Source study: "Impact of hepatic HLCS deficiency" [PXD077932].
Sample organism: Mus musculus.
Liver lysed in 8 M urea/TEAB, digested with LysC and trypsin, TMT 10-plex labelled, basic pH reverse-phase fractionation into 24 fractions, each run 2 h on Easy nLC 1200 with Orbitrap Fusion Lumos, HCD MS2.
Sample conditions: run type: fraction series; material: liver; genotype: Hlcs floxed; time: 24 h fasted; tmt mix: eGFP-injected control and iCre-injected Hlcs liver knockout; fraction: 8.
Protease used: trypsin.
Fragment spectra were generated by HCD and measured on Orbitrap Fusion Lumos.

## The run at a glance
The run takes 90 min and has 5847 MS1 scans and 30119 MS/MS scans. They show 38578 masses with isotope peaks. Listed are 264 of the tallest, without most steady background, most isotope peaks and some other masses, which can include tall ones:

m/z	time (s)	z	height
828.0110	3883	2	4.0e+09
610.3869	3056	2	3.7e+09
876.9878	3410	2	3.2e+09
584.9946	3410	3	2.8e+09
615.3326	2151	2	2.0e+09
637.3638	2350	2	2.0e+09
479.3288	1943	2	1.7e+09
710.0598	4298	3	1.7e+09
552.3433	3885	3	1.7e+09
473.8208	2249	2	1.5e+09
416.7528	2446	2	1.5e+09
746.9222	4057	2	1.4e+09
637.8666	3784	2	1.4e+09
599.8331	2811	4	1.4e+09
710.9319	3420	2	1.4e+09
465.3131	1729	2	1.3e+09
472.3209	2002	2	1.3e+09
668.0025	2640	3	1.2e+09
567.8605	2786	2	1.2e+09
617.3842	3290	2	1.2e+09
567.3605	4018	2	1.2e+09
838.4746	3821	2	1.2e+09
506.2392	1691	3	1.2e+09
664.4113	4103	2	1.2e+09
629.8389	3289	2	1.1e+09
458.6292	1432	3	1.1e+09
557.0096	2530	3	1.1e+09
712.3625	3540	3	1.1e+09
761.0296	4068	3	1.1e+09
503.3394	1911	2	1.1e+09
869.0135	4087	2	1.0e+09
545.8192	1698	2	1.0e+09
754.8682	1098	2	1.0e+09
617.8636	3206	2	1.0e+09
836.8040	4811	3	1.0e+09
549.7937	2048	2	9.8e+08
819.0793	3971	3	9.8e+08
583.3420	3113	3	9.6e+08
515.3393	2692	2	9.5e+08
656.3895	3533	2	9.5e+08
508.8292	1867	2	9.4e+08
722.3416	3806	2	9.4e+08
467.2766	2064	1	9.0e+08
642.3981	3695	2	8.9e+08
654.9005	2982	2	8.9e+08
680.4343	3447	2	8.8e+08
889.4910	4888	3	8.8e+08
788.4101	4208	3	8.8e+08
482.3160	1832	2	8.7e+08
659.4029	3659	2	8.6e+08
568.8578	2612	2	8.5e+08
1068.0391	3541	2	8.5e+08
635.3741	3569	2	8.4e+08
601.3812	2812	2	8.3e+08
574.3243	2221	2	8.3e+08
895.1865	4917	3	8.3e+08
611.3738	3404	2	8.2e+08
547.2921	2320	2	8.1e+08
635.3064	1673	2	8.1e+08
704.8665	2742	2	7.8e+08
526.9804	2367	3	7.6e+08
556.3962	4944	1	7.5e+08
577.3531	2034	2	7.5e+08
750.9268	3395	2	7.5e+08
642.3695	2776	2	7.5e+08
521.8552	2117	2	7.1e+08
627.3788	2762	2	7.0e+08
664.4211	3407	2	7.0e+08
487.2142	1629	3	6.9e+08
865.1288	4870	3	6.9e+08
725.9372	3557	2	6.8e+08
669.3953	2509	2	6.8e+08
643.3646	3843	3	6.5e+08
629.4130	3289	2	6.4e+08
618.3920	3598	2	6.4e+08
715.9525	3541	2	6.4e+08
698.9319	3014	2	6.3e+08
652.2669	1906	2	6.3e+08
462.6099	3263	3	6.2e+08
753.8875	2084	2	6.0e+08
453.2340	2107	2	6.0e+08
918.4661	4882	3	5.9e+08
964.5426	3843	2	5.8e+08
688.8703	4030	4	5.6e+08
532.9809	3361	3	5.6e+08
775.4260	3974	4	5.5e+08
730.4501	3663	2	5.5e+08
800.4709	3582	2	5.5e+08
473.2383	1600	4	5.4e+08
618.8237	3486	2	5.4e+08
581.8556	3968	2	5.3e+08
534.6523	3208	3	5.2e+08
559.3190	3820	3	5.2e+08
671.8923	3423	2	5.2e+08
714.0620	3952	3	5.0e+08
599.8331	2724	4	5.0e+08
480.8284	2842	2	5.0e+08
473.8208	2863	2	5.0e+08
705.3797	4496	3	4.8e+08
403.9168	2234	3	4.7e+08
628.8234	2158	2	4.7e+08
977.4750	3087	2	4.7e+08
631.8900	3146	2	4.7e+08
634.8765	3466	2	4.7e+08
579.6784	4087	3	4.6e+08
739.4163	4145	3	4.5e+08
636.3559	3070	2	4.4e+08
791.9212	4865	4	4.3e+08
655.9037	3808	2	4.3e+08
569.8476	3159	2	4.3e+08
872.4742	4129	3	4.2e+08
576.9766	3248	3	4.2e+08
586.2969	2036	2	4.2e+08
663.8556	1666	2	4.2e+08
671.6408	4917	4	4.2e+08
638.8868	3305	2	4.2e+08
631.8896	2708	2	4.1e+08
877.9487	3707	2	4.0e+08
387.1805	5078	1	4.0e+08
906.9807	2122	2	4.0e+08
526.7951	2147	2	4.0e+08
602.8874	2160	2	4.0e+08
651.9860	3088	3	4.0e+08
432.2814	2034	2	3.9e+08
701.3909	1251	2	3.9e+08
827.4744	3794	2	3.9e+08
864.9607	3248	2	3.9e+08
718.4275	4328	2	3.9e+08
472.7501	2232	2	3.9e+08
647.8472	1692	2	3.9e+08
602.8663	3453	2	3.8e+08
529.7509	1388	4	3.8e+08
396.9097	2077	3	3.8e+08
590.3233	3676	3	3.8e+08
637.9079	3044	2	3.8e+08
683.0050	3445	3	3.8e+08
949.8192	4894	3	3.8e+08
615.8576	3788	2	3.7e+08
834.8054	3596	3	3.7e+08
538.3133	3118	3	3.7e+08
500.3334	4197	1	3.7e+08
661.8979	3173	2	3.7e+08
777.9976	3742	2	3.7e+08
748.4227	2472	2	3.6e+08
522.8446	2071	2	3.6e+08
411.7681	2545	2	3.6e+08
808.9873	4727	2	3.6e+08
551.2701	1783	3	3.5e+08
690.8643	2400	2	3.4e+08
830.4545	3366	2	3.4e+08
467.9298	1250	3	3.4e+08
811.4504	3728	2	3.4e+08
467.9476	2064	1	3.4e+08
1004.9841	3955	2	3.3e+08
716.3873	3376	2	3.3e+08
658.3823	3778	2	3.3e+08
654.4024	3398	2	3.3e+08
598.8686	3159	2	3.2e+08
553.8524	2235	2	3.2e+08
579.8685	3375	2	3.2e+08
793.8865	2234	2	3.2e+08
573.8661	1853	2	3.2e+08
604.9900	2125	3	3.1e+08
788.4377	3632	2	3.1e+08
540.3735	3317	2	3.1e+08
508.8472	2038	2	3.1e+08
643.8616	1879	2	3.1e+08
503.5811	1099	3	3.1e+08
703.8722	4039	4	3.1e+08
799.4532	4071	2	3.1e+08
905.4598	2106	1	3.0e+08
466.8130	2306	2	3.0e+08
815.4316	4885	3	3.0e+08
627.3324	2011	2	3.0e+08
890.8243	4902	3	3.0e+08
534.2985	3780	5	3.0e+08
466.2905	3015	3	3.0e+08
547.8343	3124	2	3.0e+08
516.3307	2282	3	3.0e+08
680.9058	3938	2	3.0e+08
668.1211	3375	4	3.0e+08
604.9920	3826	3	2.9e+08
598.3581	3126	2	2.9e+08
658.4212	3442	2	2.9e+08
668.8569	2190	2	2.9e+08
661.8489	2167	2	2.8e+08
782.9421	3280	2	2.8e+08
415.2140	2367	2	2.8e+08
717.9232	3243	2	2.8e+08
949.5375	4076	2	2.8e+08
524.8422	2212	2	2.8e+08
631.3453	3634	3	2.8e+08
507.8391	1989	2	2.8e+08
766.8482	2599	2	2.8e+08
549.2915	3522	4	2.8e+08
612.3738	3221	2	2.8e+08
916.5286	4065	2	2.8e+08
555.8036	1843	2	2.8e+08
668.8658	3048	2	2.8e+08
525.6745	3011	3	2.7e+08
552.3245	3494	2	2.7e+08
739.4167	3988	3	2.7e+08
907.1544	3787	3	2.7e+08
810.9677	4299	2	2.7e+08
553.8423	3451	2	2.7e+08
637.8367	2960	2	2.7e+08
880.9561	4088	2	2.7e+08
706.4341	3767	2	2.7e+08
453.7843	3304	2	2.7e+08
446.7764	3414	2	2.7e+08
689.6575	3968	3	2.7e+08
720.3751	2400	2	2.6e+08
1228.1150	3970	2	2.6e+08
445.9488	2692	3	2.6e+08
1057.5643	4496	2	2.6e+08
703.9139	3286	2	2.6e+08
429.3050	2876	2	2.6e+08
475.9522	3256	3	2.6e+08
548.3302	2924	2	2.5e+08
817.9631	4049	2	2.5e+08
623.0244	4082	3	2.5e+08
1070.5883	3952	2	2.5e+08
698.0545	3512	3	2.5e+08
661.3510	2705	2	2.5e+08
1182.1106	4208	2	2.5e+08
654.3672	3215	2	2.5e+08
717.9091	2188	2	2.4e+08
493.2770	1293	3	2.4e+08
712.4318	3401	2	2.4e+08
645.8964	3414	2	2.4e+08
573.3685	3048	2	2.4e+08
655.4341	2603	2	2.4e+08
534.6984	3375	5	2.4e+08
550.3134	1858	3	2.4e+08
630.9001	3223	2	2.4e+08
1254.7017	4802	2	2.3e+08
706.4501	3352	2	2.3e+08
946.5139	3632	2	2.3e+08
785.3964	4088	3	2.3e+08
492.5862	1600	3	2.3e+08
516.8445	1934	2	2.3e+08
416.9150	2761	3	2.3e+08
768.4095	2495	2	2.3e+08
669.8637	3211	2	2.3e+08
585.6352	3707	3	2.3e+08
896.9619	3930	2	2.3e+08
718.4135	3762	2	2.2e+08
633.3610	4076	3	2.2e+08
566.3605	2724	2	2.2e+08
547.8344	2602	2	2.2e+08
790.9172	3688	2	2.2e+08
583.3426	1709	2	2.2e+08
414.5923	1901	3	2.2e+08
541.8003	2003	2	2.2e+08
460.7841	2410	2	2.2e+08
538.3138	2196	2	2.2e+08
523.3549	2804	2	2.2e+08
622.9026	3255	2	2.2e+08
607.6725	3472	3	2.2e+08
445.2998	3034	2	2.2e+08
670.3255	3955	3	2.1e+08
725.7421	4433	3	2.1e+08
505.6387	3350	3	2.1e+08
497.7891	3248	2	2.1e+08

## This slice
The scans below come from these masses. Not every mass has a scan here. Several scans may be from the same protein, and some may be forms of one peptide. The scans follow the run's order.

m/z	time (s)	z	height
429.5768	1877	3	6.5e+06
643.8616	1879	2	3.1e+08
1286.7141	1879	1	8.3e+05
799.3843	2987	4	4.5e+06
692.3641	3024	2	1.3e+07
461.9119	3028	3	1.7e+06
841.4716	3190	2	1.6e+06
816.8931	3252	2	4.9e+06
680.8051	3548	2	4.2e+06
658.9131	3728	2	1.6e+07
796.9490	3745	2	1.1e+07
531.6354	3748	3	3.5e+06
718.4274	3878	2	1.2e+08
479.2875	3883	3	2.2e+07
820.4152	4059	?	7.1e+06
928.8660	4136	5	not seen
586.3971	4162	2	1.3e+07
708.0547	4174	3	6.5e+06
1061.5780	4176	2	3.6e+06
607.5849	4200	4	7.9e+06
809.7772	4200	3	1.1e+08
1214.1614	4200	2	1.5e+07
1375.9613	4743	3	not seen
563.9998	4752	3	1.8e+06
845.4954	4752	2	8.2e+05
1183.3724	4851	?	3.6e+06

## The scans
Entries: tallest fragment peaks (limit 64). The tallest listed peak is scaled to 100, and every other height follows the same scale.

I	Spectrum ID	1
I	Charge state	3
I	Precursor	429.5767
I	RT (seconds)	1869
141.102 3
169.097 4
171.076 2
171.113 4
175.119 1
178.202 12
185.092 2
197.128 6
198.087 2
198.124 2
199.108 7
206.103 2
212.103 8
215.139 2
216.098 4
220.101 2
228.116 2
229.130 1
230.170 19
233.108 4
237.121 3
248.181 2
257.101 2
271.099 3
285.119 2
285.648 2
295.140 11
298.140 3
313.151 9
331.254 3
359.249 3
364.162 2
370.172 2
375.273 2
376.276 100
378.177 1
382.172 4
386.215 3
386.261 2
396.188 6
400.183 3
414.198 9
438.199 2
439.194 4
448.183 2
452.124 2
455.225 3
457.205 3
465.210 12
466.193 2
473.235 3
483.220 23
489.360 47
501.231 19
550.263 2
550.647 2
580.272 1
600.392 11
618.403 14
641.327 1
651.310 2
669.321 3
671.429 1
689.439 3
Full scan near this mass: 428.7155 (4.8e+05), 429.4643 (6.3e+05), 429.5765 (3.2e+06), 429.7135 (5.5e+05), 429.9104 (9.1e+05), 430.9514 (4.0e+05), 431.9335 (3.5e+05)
Fragment matches: internal PA-CO 141.102, internal PA 169.097, a2 171.113, internal SP 185.092, internal NT-H2O 198.087, b2 199.108, internal PN 212.103, internal NT 216.098, intact tag 230.170, b3-H2O 295.140, internal PAE 298.140, b3 313.151, y1-NH3 359.249, y1 376.276, b4-H2O 396.188, internal PNTS 400.183, b4 414.198, a5 473.235, b5-H2O 483.220, y2 489.360, b5 501.231, b6-H2O 580.272, y3-H2O 600.392, y3 618.403, a7 641.327, b7-H2O 651.310, b7 669.321, y4-H2O 671.429, y4 689.439
Putative IDs:
* TPNTSPAELK[+229.1629] (confidence 99%)
From: Vitamin D-binding protein (Gc, P21614)

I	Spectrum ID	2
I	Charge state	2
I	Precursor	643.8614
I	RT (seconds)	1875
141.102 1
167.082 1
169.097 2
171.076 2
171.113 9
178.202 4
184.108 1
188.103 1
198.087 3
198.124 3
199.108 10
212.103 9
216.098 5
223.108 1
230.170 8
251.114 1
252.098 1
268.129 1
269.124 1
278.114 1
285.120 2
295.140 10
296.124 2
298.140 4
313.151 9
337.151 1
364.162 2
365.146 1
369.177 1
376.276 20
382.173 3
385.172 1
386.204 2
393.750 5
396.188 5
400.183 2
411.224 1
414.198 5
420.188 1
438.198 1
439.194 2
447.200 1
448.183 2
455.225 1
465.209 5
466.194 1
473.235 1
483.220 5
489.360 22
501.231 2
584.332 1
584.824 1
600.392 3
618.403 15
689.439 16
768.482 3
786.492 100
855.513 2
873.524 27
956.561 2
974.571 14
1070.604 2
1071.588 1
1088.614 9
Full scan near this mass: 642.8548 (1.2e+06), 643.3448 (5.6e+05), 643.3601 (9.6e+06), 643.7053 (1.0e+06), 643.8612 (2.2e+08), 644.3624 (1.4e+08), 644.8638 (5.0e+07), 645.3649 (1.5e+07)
The same neutral mass as scan 1, at another charge and at about the same time. Shared peaks include scan 1's b2, b3, b4, b5, y1, y2, y3 and y4.
Fragment matches: internal PA-CO 141.102, internal PA 169.097, a2 171.113, internal PN-CO 184.108, internal NT-CO 188.103, internal NT-H2O 198.087, b2 199.108, internal PN 212.103, internal NT 216.098, intact tag 230.170, b3-H2O 295.140, b3-NH3 296.124, internal PAE 298.140, b3 313.151, y1 376.276, internal SPAE 385.172, a4 386.204, y5²⁺ 393.750, b4-H2O 396.188, internal PNTS 400.183, internal PAEL 411.224, b4 414.198, a5 473.235, b5-H2O 483.220, y2 489.360, b5 501.231, y9-H2O²⁺ 584.332, y9-NH3²⁺ 584.824, y3-H2O 600.392, y3 618.403, y4 689.439, y5-H2O 768.482, y5 786.492, y6-H2O 855.513, y6 873.524, y7-H2O 956.561, y7 974.571, y8-H2O 1070.604, y8-NH3 1071.588, y8 1088.614
Putative IDs:
* TPNTSPAELK[+229.1629] (confidence 99%)
From: Vitamin D-binding protein (Gc, P21614)

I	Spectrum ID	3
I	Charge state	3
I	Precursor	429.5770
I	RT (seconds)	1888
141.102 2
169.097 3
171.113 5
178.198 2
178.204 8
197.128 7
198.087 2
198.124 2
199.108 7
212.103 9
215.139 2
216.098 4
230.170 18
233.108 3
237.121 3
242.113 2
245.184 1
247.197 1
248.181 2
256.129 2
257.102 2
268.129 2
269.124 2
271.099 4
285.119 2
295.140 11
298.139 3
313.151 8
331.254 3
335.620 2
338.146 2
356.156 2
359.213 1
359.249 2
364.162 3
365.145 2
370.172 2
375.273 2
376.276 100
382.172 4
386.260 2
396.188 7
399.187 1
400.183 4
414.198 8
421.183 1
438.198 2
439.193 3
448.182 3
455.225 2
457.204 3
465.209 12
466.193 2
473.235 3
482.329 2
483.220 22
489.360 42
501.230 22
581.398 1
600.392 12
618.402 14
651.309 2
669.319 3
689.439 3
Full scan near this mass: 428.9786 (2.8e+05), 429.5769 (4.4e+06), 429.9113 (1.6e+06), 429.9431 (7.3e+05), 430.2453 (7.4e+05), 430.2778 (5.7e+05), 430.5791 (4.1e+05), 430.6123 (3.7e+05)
Same precursor as scan 1 and at about the same time. Shared peaks include scan 1's b3, b4, b5, b7, y1, y2, y3 and y4.
Fragment matches: internal PA-CO 141.102, internal PA 169.097, a2 171.113, internal NT-H2O 198.087, b2 199.108, internal PN 212.103, internal NT 216.098, intact tag 230.170, y2²⁺ 245.184, internal SPA 256.129, b3-H2O 295.140, internal PAE 298.139, b3 313.151, y1-NH3 359.249, y1 376.276, b4-H2O 396.188, internal PNTS 400.183, b4 414.198, a5 473.235, b5-H2O 483.220, y2 489.360, b5 501.230, y3-H2O 600.392, y3 618.402, b7-H2O 651.309, b7 669.319, y4 689.439
Putative IDs:
* TPNTSPAELK[+229.1629] (confidence 99%)
From: Vitamin D-binding protein (Gc, P21614)

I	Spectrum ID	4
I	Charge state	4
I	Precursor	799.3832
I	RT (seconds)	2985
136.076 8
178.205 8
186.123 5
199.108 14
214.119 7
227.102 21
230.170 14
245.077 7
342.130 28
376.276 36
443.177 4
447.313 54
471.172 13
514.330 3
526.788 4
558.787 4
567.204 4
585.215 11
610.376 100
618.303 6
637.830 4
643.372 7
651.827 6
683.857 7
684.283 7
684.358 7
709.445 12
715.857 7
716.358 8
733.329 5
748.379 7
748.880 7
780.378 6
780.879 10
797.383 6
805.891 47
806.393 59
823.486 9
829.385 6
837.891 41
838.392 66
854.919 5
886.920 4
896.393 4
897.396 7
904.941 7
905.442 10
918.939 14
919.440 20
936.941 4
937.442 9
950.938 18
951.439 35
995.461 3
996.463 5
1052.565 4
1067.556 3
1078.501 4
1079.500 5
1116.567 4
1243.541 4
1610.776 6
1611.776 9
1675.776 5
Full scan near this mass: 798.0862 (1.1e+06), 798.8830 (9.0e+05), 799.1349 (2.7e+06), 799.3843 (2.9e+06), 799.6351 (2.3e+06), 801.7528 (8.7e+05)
Fragment matches: immonium Y 136.076, intact tag 230.170, internal EDP 342.130, y1 376.276, y2 447.313, internal EDPE 471.172, b2 514.330, b7²⁺ 558.787, internal PEDEN 585.215, y3 610.376, b3 643.372, b8²⁺ 651.827, internal PEDENV 684.283, y4 709.445, b9²⁺ 715.857, b9²⁺ 13C 716.358, b10²⁺ 780.378, b10²⁺ 13C 780.879, y5 823.486, b11-NH3²⁺ 829.385, b11²⁺ 837.891, b11²⁺ 13C 838.392, y14-H2O²⁺ 937.442, b13²⁺ 950.938, b13²⁺ 13C 951.439, b7-CH4SO 1052.565, y7 1067.556, b7 1116.567, b11-CH4SO 1610.776, b11-CH4SO 13C 1611.776
Putative IDs:
* [+229.1629]-QREPTM[+15.9949]QWQEDPEPEDENVYAK[+229.1629] at M+1 (confidence 90%)
From: NADH dehydrogenase [ubiquinone] 1 beta subcomplex subunit 11, mitochondrial (Ndufb11, O09111)

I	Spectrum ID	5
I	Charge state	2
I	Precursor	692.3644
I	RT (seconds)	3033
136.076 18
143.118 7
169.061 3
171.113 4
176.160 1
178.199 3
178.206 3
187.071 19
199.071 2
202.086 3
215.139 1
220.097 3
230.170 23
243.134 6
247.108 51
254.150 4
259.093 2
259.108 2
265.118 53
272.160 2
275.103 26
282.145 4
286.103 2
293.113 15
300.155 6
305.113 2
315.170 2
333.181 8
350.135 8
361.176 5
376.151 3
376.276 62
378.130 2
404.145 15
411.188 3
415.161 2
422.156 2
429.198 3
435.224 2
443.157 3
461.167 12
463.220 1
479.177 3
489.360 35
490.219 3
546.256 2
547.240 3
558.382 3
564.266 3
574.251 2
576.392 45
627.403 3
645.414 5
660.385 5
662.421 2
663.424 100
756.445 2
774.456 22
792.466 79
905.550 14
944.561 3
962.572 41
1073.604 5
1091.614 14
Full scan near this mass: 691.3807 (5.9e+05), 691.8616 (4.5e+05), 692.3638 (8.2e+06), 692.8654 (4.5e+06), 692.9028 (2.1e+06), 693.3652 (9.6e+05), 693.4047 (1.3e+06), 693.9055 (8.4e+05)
Fragment matches: immonium Y 136.076, internal GL-CO 143.118, internal EG-H2O 169.061, internal GL 171.113, internal EG 187.071, internal LE-CO 215.139, intact tag 230.170, internal LE 243.134, a2 265.118, b2-H2O 275.103, internal EGL-H2O 282.145, b2 293.113, internal EGL 300.155, internal YEG 350.135, y1 376.276, b3-H2O 404.145, b3 422.156, internal EGLE 429.198, b4-H2O 461.167, internal YEGL 463.220, b4 479.177, y2 489.360, y3-H2O 558.382, b5-H2O 574.251, y3 576.392, y4-H2O 645.414, y4 663.424, y5-H2O 774.456, y5 792.466, y6 905.550, y7-H2O 944.561, y7 962.572, y8-H2O 1073.604, y8 1091.614
Putative IDs:
* EYEGLESSLK[+229.1629] (confidence 99%)
From: Melanoma inhibitory activity protein 2 (Mia2, Q91ZV0)

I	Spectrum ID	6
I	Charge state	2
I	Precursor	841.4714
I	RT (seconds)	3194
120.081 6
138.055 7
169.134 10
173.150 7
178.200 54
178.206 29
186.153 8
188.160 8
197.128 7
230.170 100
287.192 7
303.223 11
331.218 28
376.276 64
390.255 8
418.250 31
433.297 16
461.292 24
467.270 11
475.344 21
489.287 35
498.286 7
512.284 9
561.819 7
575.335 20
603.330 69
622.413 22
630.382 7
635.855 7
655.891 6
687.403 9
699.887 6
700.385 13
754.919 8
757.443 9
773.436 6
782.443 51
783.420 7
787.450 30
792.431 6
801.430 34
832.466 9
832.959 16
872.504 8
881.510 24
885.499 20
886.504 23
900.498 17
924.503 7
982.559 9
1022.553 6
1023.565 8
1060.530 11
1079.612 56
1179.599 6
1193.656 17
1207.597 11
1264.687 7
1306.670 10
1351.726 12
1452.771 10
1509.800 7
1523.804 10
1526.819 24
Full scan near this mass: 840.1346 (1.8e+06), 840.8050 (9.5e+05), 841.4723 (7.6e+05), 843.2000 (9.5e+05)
Fragment matches: immonium F 120.081, intact tag 230.170, a1 303.223, b1 331.218, y1 376.276, a2 390.255, b2 418.250, a3 461.292, y2 475.344, b3 489.287, a4 575.335, b4 603.330, y3 622.413, b5 700.385, a6 773.436, y4 782.443, b6-H2O 783.420, b6 801.430, precursor-H2O²⁺ 832.466, precursor-NH3²⁺ 832.959, a7 872.504, y5 881.510, b7 900.498, y6 982.559, b8 1060.530, y7 1079.612, a9 1179.599, y8 1193.656, b9 1207.597, y9 1264.687, b10 1306.670, y10 1351.726
Putative IDs:
* [+229.1629]-TSANPTVC[+57.0215]FVK[+229.1629] (confidence 99%)
From: Vitamin D-binding protein (Gc, P21614)

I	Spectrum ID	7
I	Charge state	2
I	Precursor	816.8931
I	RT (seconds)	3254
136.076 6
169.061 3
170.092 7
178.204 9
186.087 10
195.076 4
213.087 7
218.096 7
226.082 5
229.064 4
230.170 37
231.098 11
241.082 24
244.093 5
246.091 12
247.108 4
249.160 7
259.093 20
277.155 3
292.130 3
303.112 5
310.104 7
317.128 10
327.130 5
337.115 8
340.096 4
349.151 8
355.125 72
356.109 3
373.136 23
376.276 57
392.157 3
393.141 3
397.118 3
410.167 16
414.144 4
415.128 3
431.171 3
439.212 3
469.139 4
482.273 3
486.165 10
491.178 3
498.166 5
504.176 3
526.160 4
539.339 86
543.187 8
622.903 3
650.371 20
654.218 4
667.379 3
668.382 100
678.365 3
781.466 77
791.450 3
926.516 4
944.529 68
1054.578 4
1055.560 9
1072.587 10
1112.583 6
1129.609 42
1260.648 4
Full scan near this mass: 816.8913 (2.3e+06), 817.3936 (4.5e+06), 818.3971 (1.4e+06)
Fragment matches: immonium Y 136.076, internal GQ 186.087, internal NM-CO 218.096, internal EN-H2O 226.082, intact tag 230.170, a2 231.098, b2-H2O 241.082, internal EN 244.093, internal NM 246.091, internal YI-CO 249.160, b2 259.093, internal YI 277.155, internal QY 292.130, internal NMG 303.112, internal MGQ 317.128, internal GQY 349.151, b3-H2O 355.125, b3-NH3 356.109, b3 373.136, y1 376.276, internal NMGQ 431.171, b4-H2O 486.165, b4 504.176, y2 539.339, b5-H2O 543.187, y3-H2O 650.371, y3 668.382, y4 781.466, y5-H2O 926.516, y5 944.529, y6-H2O 1054.578, y6-NH3 1055.560, y6 1072.587, y7-NH3 1112.583, y7 1129.609, y8 1260.648
Putative IDs:
* EENMGQYIEYK[+229.1629] (confidence 99%)
From: 15-hydroxyprostaglandin dehydrogenase [NAD(+)] (Hpgd, Q8VCC1)

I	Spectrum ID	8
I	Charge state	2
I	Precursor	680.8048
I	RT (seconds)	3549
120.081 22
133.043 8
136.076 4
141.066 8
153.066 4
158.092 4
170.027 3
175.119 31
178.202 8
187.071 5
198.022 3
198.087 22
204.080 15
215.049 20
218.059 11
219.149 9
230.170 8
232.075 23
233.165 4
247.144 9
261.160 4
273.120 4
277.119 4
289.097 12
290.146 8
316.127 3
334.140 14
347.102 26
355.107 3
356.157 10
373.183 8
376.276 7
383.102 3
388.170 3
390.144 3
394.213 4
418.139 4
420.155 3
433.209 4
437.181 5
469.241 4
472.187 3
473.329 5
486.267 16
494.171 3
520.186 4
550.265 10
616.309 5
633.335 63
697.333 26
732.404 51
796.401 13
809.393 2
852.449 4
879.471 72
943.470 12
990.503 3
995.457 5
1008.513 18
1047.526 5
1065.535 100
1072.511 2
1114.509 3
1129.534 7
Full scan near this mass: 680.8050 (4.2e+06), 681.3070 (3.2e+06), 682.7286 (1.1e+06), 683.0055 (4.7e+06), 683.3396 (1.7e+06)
Fragment matches: immonium F 120.081, immonium C(cam) 133.043, y1-NH3 158.092, y1 175.119, a2 204.080, b2 232.075, y2-NH3 273.120, b3 289.097, y2 290.146, internal GEF-H2O 316.127, internal GEF 334.140, internal C[+57.0215]GE 347.102, y3-CH4SO 373.183, a4 390.144, internal FVF 394.213, b4 418.139, y3-NH3 420.155, internal GEFV 433.209, y3 437.181, y4-CH4SO 486.267, internal C[+57.0215]GEF 494.171, y4 550.265, y5-CH4SO 633.335, y5 697.333, y6-CH4SO 732.404, y6 796.401, y7-CH4SO 879.471, y7 943.470, y8-CH4SO 1008.513, y9-CH4SO 1065.535, y8 1072.511, y9 1129.534
Putative IDs:
* AC[+57.0215]GEFVFLM[+15.9949]DR (confidence 99%)
From: von Willebrand factor A domain-containing protein 5A (Vwa5a, Q99KC8)

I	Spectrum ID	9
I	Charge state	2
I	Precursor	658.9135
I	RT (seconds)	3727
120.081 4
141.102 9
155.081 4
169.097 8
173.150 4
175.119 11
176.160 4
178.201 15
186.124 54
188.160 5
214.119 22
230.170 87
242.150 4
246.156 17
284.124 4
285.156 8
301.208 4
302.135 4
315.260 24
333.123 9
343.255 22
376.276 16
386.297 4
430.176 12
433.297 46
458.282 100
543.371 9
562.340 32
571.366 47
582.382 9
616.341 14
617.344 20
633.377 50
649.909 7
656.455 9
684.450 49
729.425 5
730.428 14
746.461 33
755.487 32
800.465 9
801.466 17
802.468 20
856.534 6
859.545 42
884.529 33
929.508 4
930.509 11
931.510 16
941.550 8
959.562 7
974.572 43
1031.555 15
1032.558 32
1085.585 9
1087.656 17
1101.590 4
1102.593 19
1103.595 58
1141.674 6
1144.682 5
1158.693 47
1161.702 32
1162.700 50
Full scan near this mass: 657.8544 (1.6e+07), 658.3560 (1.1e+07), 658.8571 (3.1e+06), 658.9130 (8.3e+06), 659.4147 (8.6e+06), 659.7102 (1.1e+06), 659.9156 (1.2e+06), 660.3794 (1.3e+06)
Fragment matches: intact tag 230.170, a1 315.260, b1 343.255, y1 376.276, y2 433.297, b2 458.282, a3 543.371, y3 562.340, b3 571.366, y4 633.377, precursor-H2O²⁺ 649.909, a4 656.455, b4 684.450, y5 746.461, b5 755.487, a6 856.534, y6 859.545, b6 884.529, b7 941.550, y7 974.572
Putative IDs:
* [+229.1629]-IDLLAEGK[+229.1629] (confidence 99%)
From: Selenocysteine-specific elongation factor (Eefsec, Q9JHW4)

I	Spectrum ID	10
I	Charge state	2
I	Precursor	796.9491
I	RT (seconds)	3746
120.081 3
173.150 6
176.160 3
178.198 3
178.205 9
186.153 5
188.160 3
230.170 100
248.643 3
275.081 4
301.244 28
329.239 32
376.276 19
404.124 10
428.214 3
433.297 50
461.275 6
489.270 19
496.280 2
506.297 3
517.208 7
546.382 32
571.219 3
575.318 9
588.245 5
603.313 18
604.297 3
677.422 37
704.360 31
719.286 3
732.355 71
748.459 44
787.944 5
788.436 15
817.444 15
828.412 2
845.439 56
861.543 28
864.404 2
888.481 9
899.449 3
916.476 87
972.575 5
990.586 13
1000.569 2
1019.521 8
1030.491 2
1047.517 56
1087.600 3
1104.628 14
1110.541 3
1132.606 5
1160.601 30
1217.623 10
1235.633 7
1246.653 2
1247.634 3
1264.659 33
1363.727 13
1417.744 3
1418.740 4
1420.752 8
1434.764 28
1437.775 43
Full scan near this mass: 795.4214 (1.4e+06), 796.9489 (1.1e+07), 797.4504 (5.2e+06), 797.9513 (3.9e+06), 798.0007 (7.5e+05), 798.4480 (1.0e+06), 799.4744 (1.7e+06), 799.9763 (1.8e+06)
Fragment matches: intact tag 230.170, internal C[+57.0215]N 275.081, a1 301.244, b1 329.239, y1 376.276, internal C[+57.0215]NE 404.124, internal NELA 428.214, y2 433.297, a2 461.275, b2 489.270, internal C[+57.0215]NEL 517.208, y3 546.382, a3 575.318, b3 603.313, y4 677.422, a4 704.360, b4 732.355, y5 748.459, precursor-H2O²⁺ 787.944, precursor-NH3²⁺ 788.436, a5 817.444, b5-NH3 828.412, b5 845.439, y6 861.543, a6 888.481, b6-NH3 899.449, b6 916.476, y7-H2O 972.575, y7 990.586, a7 1019.521, b7-NH3 1030.491, b7 1047.517, y8-NH3 1087.600, y8 1104.628, a8 1132.606, b8 1160.601, b9 1217.623, y9-H2O 1246.653, y9-NH3 1247.634, y9 1264.659
Putative IDs:
* [+229.1629]-VC[+57.0215]NELAMLGK[+229.1629] (confidence 99%)
From: Vitamin D-binding protein (Gc, P21614)

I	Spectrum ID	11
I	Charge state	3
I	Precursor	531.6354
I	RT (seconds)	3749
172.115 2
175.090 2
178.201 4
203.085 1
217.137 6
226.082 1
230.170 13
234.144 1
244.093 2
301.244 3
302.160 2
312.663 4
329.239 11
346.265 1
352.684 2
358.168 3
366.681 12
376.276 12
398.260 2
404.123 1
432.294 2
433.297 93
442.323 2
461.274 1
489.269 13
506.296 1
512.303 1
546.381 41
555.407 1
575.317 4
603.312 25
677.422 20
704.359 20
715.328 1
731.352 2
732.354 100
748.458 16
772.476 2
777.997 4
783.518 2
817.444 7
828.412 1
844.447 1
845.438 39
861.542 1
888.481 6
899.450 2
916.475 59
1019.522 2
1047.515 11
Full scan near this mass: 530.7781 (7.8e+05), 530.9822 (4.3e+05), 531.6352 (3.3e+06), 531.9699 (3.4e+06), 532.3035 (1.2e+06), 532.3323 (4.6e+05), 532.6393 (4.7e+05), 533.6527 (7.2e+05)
The same neutral mass as scan 10, at another charge and at about the same time. Recurring here: scan 10's b6, b7, y1, y2, y3, y4, y5 and y6.
Fragment matches: internal AM-CO 175.090, internal AM 203.085, internal NE-H2O 226.082, intact tag 230.170, internal NE 244.093, a1 301.244, b1 329.239, y1 376.276, internal C[+57.0215]NE 404.123, y2 433.297, a2 461.274, b2 489.269, y3 546.381, a3 575.317, b3 603.312, y4 677.422, a4 704.359, b4-NH3 715.328, b4 732.354, y5 748.458, a5 817.444, b5-NH3 828.412, b5 845.438, y6 861.542, a6 888.481, b6-NH3 899.450, b6 916.475, a7 1019.522, b7 1047.515
Putative IDs:
* [+229.1629]-VC[+57.0215]NELAMLGK[+229.1629] (confidence 99%)
From: Vitamin D-binding protein (Gc, P21614)

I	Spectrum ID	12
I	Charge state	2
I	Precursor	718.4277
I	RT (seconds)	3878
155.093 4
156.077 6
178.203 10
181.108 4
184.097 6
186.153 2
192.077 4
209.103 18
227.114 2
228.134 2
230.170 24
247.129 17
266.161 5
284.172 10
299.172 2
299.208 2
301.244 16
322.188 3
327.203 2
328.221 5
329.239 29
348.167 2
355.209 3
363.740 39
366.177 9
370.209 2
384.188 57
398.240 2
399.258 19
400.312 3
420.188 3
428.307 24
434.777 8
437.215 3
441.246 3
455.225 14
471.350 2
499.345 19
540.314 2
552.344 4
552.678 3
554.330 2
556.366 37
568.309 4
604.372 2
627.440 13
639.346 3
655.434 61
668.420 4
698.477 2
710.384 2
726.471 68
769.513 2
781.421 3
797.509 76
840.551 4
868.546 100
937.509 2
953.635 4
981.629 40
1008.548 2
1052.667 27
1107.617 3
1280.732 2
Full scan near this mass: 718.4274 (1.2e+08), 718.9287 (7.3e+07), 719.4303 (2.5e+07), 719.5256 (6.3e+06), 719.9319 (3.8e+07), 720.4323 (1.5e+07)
Fragment matches: internal VAG 228.134, intact tag 230.170, y2 247.129, a1 301.244, internal VAGV 327.203, b1 329.239, internal LGNI 398.240, a2 400.312, b2 428.307, a3 471.350, b3 499.345, b4 556.366, a5 627.440, b5 655.434, y7 781.421, y9 937.509, y10 1008.548, y11 1107.617
Putative IDs:
* [+229.1629]-VVAGVLHLGNID (confidence 99%)
From: Unconventional myosin-VI (Myo6, Q64331)

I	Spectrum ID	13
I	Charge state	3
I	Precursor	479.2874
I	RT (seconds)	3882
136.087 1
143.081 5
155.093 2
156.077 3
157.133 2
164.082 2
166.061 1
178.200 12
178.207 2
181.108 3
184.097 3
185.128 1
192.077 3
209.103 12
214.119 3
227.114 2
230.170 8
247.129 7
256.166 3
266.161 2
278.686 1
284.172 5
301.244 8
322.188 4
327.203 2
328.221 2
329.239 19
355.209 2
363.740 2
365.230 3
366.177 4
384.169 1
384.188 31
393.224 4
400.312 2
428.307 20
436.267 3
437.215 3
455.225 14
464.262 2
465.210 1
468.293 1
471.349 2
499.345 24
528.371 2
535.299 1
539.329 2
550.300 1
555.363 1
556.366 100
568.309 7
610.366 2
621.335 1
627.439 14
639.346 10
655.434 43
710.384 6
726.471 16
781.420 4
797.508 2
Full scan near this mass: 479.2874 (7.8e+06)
The same neutral mass as scan 12, at another charge and at about the same time. Recurring here: scan 12's b1, b2, b3, b4, b5, y2 and y7.
Fragment matches: intact tag 230.170, y2 247.129, a1 301.244, internal VAGV 327.203, b1 329.239, a2 400.312, b2 428.307, a3 471.349, b3 499.345, a4 528.371, b4 556.366, a5 627.439, b5 655.434, y7 781.420
Putative IDs:
* [+229.1629]-VVAGVLHLGNID (confidence 99%)
From: Unconventional myosin-VI (Myo6, Q64331)

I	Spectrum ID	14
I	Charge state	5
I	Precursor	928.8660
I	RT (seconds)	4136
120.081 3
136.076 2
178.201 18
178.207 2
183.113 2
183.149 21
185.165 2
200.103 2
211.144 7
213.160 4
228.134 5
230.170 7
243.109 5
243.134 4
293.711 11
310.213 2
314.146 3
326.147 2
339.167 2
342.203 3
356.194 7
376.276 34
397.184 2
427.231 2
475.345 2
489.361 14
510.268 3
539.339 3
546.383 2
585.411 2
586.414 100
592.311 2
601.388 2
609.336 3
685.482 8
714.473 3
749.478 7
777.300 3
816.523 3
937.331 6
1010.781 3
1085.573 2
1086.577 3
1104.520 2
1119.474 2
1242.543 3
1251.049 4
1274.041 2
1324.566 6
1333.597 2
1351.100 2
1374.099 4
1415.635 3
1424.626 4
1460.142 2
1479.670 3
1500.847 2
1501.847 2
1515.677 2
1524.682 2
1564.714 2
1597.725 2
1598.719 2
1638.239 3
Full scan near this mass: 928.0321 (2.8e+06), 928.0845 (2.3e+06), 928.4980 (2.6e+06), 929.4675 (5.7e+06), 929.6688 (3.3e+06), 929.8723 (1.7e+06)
Fragment matches: immonium F 120.081, immonium Y 136.076, internal PI-CO 183.149, internal IV-CO 185.165, internal QA 200.103, internal PI 211.144, internal IV 213.160, b2 228.134, intact tag 230.170, internal NQ 243.109, internal EI 243.134, y3²⁺ 293.711, internal PIV 310.213, internal NQA 314.146, b3-NH3 339.167, internal VLE 342.203, b3 356.194, y1 376.276, b4 427.231, y2 489.361, b5-H2O 510.268, y3 586.414, b6-H2O 609.336, y4 685.482, y5 816.523, b10 1085.573, b10 13C 1086.577
Putative IDs:
* LNQATVTSNRPGLFYGQC[+57.0215]SEIC[+57.0215]GSNHSFM[+15.9949]PIVLEMVPLK[+229.1629] (confidence 35%)
* LNQATVTSNRP[+15.9949]GLFYGQC[+57.0215]SEIC[+57.0215]GSNHSFMPIVLEMVPLK[+229.1629] (confidence 20%)
From: Cytochrome c oxidase subunit 2 (Mtco2, P00405), if the peptide is right

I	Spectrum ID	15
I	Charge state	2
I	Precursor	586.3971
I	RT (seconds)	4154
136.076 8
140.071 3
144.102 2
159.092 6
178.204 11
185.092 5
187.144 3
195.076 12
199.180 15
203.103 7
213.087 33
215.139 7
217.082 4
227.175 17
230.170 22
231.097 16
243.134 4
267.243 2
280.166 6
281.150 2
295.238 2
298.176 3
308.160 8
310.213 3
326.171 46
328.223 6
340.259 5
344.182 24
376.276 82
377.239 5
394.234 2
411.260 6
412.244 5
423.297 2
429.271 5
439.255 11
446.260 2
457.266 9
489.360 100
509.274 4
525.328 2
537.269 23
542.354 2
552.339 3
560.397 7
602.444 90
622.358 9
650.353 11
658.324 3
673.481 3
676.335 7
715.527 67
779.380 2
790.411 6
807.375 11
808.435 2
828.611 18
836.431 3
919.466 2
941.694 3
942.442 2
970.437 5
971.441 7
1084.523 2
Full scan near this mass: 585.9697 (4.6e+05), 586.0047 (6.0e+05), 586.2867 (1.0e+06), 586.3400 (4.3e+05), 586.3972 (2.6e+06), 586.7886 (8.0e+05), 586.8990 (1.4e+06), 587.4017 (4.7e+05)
Fragment matches: internal TL-CO 187.144, internal LL-CO 199.180, a2 203.103, b2-H2O 213.087, internal TL 215.139, internal LL 227.175, intact tag 230.170, b2 231.097, internal TLL-H2O 310.213, b3-H2O 326.171, internal TLL 328.223, internal LLL 340.259, b3 344.182, y1 376.276, a4 429.271, b4-H2O 439.255, b4 457.266, y2 489.360, b5-H2O 552.339, y3 602.444, y4 715.527, y5 828.611, y6 941.694
Putative IDs:
* ETLLLLLK[+229.1629] (confidence 98%)
From: von Willebrand factor A domain-containing protein 5A (Vwa5a, Q99KC8)

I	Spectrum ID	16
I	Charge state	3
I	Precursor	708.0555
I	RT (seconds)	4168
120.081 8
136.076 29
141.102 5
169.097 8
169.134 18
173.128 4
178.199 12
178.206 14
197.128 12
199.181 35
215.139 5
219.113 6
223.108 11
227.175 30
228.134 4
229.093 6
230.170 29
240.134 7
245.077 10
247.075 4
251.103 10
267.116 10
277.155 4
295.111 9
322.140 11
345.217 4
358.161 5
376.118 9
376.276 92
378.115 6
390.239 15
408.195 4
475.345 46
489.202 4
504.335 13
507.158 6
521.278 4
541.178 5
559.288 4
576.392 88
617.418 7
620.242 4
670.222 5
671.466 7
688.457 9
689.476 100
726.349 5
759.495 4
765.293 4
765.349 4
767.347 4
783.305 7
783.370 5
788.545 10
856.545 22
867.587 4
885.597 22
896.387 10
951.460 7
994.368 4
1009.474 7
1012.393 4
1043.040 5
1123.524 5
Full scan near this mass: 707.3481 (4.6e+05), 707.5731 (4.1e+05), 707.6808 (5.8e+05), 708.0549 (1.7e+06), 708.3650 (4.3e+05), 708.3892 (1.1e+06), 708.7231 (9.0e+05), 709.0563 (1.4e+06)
Fragment matches: immonium Y 136.076, internal PV-CO 169.134, internal PV 197.128, a2 199.181, internal LT 215.139, b2 227.175, internal IN 228.134, internal NN 229.093, intact tag 230.170, internal DE 245.077, internal MD 247.075, internal YM-CO 267.116, internal LY 277.155, internal YM 295.111, internal DEI 358.161, internal MDE 376.118, y1 376.276, internal MMD 378.115, b3 390.239, internal LYM 408.195, y2 475.345, internal MDEI 489.202, internal MMDE 507.158, b4 521.278, internal YMMD 541.178, y3 576.392, y4-H2O 671.466, y4 689.476, b6 767.347, y5 788.545, y6-H2O 867.587, y6 885.597, b7 896.387, b8 1009.474, b9 1123.524
Putative IDs:
* ILYMMDEINNPVLTVK[+229.1629] (confidence 99%)
From: Cytochrome c oxidase subunit 2 (Mtco2, P00405)

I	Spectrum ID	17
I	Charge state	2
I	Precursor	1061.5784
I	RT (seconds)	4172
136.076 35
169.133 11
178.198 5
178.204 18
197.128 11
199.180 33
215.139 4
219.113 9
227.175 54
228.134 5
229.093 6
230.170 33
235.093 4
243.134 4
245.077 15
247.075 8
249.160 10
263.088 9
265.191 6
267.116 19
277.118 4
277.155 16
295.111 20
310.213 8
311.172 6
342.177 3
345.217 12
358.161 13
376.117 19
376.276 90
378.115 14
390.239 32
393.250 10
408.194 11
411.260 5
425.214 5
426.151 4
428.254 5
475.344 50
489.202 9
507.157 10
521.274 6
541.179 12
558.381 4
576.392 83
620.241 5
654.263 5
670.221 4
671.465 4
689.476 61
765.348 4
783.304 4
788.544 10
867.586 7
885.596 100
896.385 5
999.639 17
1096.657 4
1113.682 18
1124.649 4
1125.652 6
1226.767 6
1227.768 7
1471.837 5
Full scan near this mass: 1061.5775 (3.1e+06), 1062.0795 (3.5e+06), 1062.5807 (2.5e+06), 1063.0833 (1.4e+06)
Same neutral mass as scan 16, in a different charge state and at about the same time. The peaks in common include scan 16's b4, b7, y1, y2, y3, y4, y5 and y6.
Fragment matches: immonium Y 136.076, internal PV-CO 169.133, internal PV 197.128, a2 199.180, internal LT 215.139, b2 227.175, internal IN 228.134, internal NN 229.093, intact tag 230.170, internal MM-CO 235.093, internal EI 243.134, internal DE 245.077, internal MD 247.075, internal LY-CO 249.160, internal MM 263.088, internal YM-CO 267.116, internal LY 277.155, internal YM 295.111, internal PVL 310.213, internal NPV 311.172, internal INN 342.177, internal DEI 358.161, internal MDE 376.117, y1 376.276, internal MMD 378.115, b3 390.239, internal LYM 408.194, internal PVLT 411.260, internal NNPV 425.214, internal YMM 426.151, y2 475.344, internal MDEI 489.202, internal MMDE 507.157, b4 521.274, internal YMMD 541.179, y3-H2O 558.381, y3 576.392, y4-H2O 671.465, y4 689.476, y5 788.544, y6-H2O 867.586, y6 885.596, b7 896.385, y7 999.639, y8-NH3 1096.657, y8 1113.682, y9 1226.767, y9 13C 1227.768
Putative IDs:
* ILYMMDEINNPVLTVK[+229.1629] (confidence 99%)
From: Cytochrome c oxidase subunit 2 (Mtco2, P00405)

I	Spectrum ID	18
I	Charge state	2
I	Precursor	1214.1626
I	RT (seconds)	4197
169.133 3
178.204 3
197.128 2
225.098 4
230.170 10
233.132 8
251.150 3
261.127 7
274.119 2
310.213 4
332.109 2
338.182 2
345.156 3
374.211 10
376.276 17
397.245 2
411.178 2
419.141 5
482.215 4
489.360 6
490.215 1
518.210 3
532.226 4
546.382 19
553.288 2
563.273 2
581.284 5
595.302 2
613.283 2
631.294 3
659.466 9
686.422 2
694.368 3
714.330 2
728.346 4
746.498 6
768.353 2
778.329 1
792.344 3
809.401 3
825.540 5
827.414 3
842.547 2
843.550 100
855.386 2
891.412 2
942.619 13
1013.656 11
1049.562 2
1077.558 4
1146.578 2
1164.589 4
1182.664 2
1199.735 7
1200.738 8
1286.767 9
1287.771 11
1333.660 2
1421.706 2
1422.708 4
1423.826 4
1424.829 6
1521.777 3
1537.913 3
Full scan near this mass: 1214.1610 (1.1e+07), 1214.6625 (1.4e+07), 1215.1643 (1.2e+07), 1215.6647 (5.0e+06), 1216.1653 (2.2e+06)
Fragment matches: b2-CH4SO 197.128, internal HS 225.098, intact tag 230.170, a2 233.132, internal LH 251.150, b2 261.127, internal SW 274.119, b3-CH4SO 310.213, internal SED 332.109, internal LHS 338.182, internal SWA 345.156, b3 374.211, y1 376.276, b4-CH4SO 397.245, internal HSW 411.178, internal SSED 419.141, internal HSWA 482.215, y2 489.360, y3 546.382, y4 659.466, b7-CH4SO 728.346, y5 746.498, b7 792.344, y6-H2O 825.540, b8-CH4SO 827.414, y6 843.550, b8 891.412, y7 942.619, y8 1013.656, b10-CH4SO 1077.558, b11-CH4SO 1164.589, y9 1199.735, y9 13C 1200.738, y10 1286.767, y10 13C 1287.771, b13-CH4SO 1421.706, b13-CH4SO 13C 1422.708, y11 1423.826, y11 13C 1424.829
Putative IDs:
* M[+15.9949]LISSEDVLHSWAVPSLGLK[+229.1629] (confidence 99%)
From: Cytochrome c oxidase subunit 2 (Mtco2, P00405)

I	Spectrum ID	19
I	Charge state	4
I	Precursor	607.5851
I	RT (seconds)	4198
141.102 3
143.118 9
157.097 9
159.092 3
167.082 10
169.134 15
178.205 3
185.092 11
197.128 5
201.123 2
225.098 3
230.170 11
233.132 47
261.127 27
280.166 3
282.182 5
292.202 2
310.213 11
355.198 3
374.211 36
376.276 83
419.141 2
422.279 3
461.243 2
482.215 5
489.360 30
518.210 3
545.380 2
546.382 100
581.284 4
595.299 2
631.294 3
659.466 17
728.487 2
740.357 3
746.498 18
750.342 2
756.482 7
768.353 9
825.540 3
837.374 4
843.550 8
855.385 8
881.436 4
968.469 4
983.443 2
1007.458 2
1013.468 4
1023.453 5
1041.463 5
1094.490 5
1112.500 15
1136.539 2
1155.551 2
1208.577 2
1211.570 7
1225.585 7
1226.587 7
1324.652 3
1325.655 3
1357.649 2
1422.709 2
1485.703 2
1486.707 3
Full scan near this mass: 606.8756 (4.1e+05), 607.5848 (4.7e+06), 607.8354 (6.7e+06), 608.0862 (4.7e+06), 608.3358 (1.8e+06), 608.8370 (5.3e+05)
The same neutral mass as scan 18, in a different charge state and at about the same time. The peaks in common include scan 18's b2, b3, y1, y2, y3, y4, y5 and y6.
Fragment matches: internal PS-CO 157.097, immonium W 159.092, internal PS-H2O 167.082, internal PS 185.092, b2-CH4SO 197.128, internal IS 201.123, internal HS 225.098, intact tag 230.170, a2 233.132, b2 261.127, b3-CH4SO 310.213, internal AVPS 355.198, b3 374.211, y1 376.276, internal SSED 419.141, y6²⁺ 422.279, b4 461.243, internal HSWA 482.215, y2 489.360, y3 546.382, y4 659.466, y5-H2O 728.487, y5 746.498, y6-H2O 825.540, y6 843.550, b13 1485.703, b13 13C 1486.707
Putative IDs:
* M[+15.9949]LISSEDVLHSWAVPSLGLK[+229.1629] (confidence 99%)
From: Cytochrome c oxidase subunit 2 (Mtco2, P00405)

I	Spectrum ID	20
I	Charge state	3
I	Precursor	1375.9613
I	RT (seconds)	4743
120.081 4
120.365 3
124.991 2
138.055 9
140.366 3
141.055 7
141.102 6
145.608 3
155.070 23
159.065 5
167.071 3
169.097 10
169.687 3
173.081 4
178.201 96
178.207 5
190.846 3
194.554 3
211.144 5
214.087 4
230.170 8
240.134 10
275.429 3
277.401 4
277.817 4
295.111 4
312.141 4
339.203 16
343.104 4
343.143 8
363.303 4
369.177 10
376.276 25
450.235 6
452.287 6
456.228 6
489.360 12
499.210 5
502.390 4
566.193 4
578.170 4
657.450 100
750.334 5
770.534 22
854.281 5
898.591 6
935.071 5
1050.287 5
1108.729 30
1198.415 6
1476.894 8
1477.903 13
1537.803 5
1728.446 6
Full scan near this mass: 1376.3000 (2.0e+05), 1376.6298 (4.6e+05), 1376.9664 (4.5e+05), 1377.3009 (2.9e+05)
Fragment matches: immonium F 120.081, intact tag 230.170, internal PAA 240.134, internal PLQ 339.203, internal PMN 343.143, internal PAAE 369.177, y1 376.276, internal PLQL 452.287, internal PMNI 456.228, y2 489.360, b4 566.193, internal EC[+57.0215]C[+57.0215]Q 578.170, y4 657.450, y5 770.534, b6 854.281, y6 898.591, y8 1108.729, b9 1198.415, y12 1476.894, y12 13C 1477.903
Putative IDs:
* FEEC[+57.0215]C[+57.0215]QENTPMNIFMC[+57.0215]TYFM[+15.9949]PAAEPLQLPAIK[+229.1629] (confidence 40%)
* FEEC[+57.0215]C[+57.0215]QENTPM[+15.9949]NIFMC[+57.0215]TYFMPAAEPLQLPAIK[+229.1629] (confidence 25%)
* FEEC[+57.0215]C[+57.0215]QENTPMNIFM[+15.9949]C[+57.0215]TYFMPAAEPLQLPAIK[+229.1629] (confidence 25%)
From: Vitamin D-binding protein (Gc, P21614)

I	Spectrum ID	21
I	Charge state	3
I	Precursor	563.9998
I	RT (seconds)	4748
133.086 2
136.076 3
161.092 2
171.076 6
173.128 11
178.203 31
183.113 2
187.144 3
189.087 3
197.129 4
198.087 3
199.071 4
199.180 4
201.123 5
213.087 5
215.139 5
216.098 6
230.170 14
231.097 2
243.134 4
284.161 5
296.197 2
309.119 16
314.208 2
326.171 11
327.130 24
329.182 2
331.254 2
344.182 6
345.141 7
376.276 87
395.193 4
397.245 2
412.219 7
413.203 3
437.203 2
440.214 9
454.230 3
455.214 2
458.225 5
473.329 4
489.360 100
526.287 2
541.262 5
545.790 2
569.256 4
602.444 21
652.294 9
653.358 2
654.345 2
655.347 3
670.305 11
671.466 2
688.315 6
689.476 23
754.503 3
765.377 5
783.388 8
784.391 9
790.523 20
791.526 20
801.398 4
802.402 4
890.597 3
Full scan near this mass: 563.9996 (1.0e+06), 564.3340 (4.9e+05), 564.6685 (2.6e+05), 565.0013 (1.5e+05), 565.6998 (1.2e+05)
Fragment matches: internal VT-CO 173.128, internal VT-H2O 183.113, internal TL-CO 187.144, a2 189.087, internal TL-H2O 197.129, internal SQ-H2O 198.087, b2-H2O 199.071, internal VT 201.123, internal ET-H2O 213.087, internal TL 215.139, internal SQ 216.098, intact tag 230.170, internal ET 231.097, internal IE 243.134, internal TLV-H2O 296.197, internal TLV 314.208, internal IET-H2O 326.171, b3-H2O 327.130, internal SQI 329.182, internal IET 344.182, b3 345.141, y1 376.276, b4-H2O 440.214, b4 458.225, y2 489.360, b5-H2O 569.256, y3 602.444, b6-H2O 670.305, y4-H2O 671.466, b6 688.315, y4 689.476, b7-H2O 783.388, y5 790.523, y5 13C 791.526, b7 801.398
Putative IDs:
* ESQIETLVTSLLK[+229.1629] (confidence 99%)
From: Melanoma inhibitory activity protein 2 (Mia2, Q91ZV0)

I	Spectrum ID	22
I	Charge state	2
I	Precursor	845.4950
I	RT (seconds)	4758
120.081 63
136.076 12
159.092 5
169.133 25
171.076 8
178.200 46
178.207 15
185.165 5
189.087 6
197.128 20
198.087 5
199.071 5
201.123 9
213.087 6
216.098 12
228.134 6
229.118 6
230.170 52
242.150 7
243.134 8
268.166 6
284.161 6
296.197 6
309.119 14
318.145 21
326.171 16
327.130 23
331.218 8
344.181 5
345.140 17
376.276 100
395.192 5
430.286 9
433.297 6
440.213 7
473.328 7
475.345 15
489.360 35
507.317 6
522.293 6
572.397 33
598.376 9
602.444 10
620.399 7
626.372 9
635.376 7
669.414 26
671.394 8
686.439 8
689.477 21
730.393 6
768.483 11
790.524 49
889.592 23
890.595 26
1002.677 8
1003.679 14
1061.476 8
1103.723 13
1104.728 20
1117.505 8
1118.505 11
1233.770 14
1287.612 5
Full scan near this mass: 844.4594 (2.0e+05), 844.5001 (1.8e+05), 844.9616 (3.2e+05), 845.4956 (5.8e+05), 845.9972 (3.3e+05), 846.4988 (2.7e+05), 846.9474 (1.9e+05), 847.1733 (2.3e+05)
The same neutral mass as scan 21, in a different charge state and at about the same time. Shared peaks include that scan's b3, y1, y2, y3, y4 and y5.
Fragment matches: a2 189.087, b2-H2O 199.071, intact tag 230.170, internal IET-H2O 326.171, b3-H2O 327.130, internal IET 344.181, b3 345.140, y1 376.276, b4-H2O 440.213, y2 489.360, y3 602.444, y4 689.477, y5 790.524, y6 889.592, y7 1002.677, y8 1103.723
Putative IDs:
* ESQIETLVTSLLK[+229.1629] (confidence 99%)
From: Melanoma inhibitory activity protein 2 (Mia2, Q91ZV0)

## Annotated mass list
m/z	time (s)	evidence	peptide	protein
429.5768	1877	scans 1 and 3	TPNTSPAELK[+229.1629]	Gc
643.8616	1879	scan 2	TPNTSPAELK[+229.1629]	Gc
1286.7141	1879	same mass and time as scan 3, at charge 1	TPNTSPAELK[+229.1629]	Gc
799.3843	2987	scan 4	[+229.1629]-QREPTM[+15.9949]QWQEDPEPEDENVYAK[+229.1629] at M+1	Ndufb11
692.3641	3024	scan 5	EYEGLESSLK[+229.1629]	Mia2
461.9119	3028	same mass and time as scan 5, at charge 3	EYEGLESSLK[+229.1629]	Mia2
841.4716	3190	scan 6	[+229.1629]-TSANPTVC[+57.0215]FVK[+229.1629]	Gc
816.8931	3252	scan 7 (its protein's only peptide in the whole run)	EENMGQYIEYK[+229.1629]	Hpgd (rests on one peptide)
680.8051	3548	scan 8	AC[+57.0215]GEFVFLM[+15.9949]DR	Vwa5a
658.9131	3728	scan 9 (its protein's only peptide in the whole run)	[+229.1629]-IDLLAEGK[+229.1629]	Eefsec (rests on one peptide)
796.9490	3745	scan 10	[+229.1629]-VC[+57.0215]NELAMLGK[+229.1629]	Gc
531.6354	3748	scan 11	[+229.1629]-VC[+57.0215]NELAMLGK[+229.1629]	Gc
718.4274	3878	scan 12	[+229.1629]-VVAGVLHLGNID	Myo6
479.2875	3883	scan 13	[+229.1629]-VVAGVLHLGNID	Myo6
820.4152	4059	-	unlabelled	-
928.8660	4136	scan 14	LNQATVTSNRPGLFYGQC[+57.0215]SEIC[+57.0215]GSNHSFM[+15.9949]PIVLEMVPLK[+229.1629] (only a guess)	Mtco2, if the peptide is right
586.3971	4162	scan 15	ETLLLLLK[+229.1629]	Vwa5a
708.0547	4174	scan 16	ILYMMDEINNPVLTVK[+229.1629]	Mtco2
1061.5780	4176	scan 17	ILYMMDEINNPVLTVK[+229.1629]	Mtco2
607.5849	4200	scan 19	M[+15.9949]LISSEDVLHSWAVPSLGLK[+229.1629]	Mtco2
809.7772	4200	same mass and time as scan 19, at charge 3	M[+15.9949]LISSEDVLHSWAVPSLGLK[+229.1629]	Mtco2
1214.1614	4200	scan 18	M[+15.9949]LISSEDVLHSWAVPSLGLK[+229.1629]	Mtco2
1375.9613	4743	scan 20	FEEC[+57.0215]C[+57.0215]QENTPMNIFMC[+57.0215]TYFM[+15.9949]PAAEPLQLPAIK[+229.1629] (site uncertain)	Gc
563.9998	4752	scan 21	ESQIETLVTSLLK[+229.1629]	Mia2
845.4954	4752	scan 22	ESQIETLVTSLLK[+229.1629]	Mia2
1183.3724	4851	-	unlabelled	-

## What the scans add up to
- Scans 1, 2, 3, 6, 10, 11 and 20: 4 peptides of Vitamin D-binding protein (Gc, P21614). These scans cover residues 28-37, 191-201, 296-327 and 430-439 of its 476 residues.
- Scans 5, 21 and 22: 2 peptides of Melanoma inhibitory activity protein 2 (Mia2, Q91ZV0). These scans cover residues 692-701 and 858-870 of its 1396 residues.
- Scans 8 and 15: 2 peptides of von Willebrand factor A domain-containing protein 5A (Vwa5a, Q99KC8). These scans cover residues 278-288 and 311-318 of its 793 residues.
- Scans 16, 17, 18 and 19: 2 peptides of Cytochrome c oxidase subunit 2 (Mtco2, P00405). These scans cover residues 83-98 and 152-171 of its 227 residues. Scan 14 may belong here too.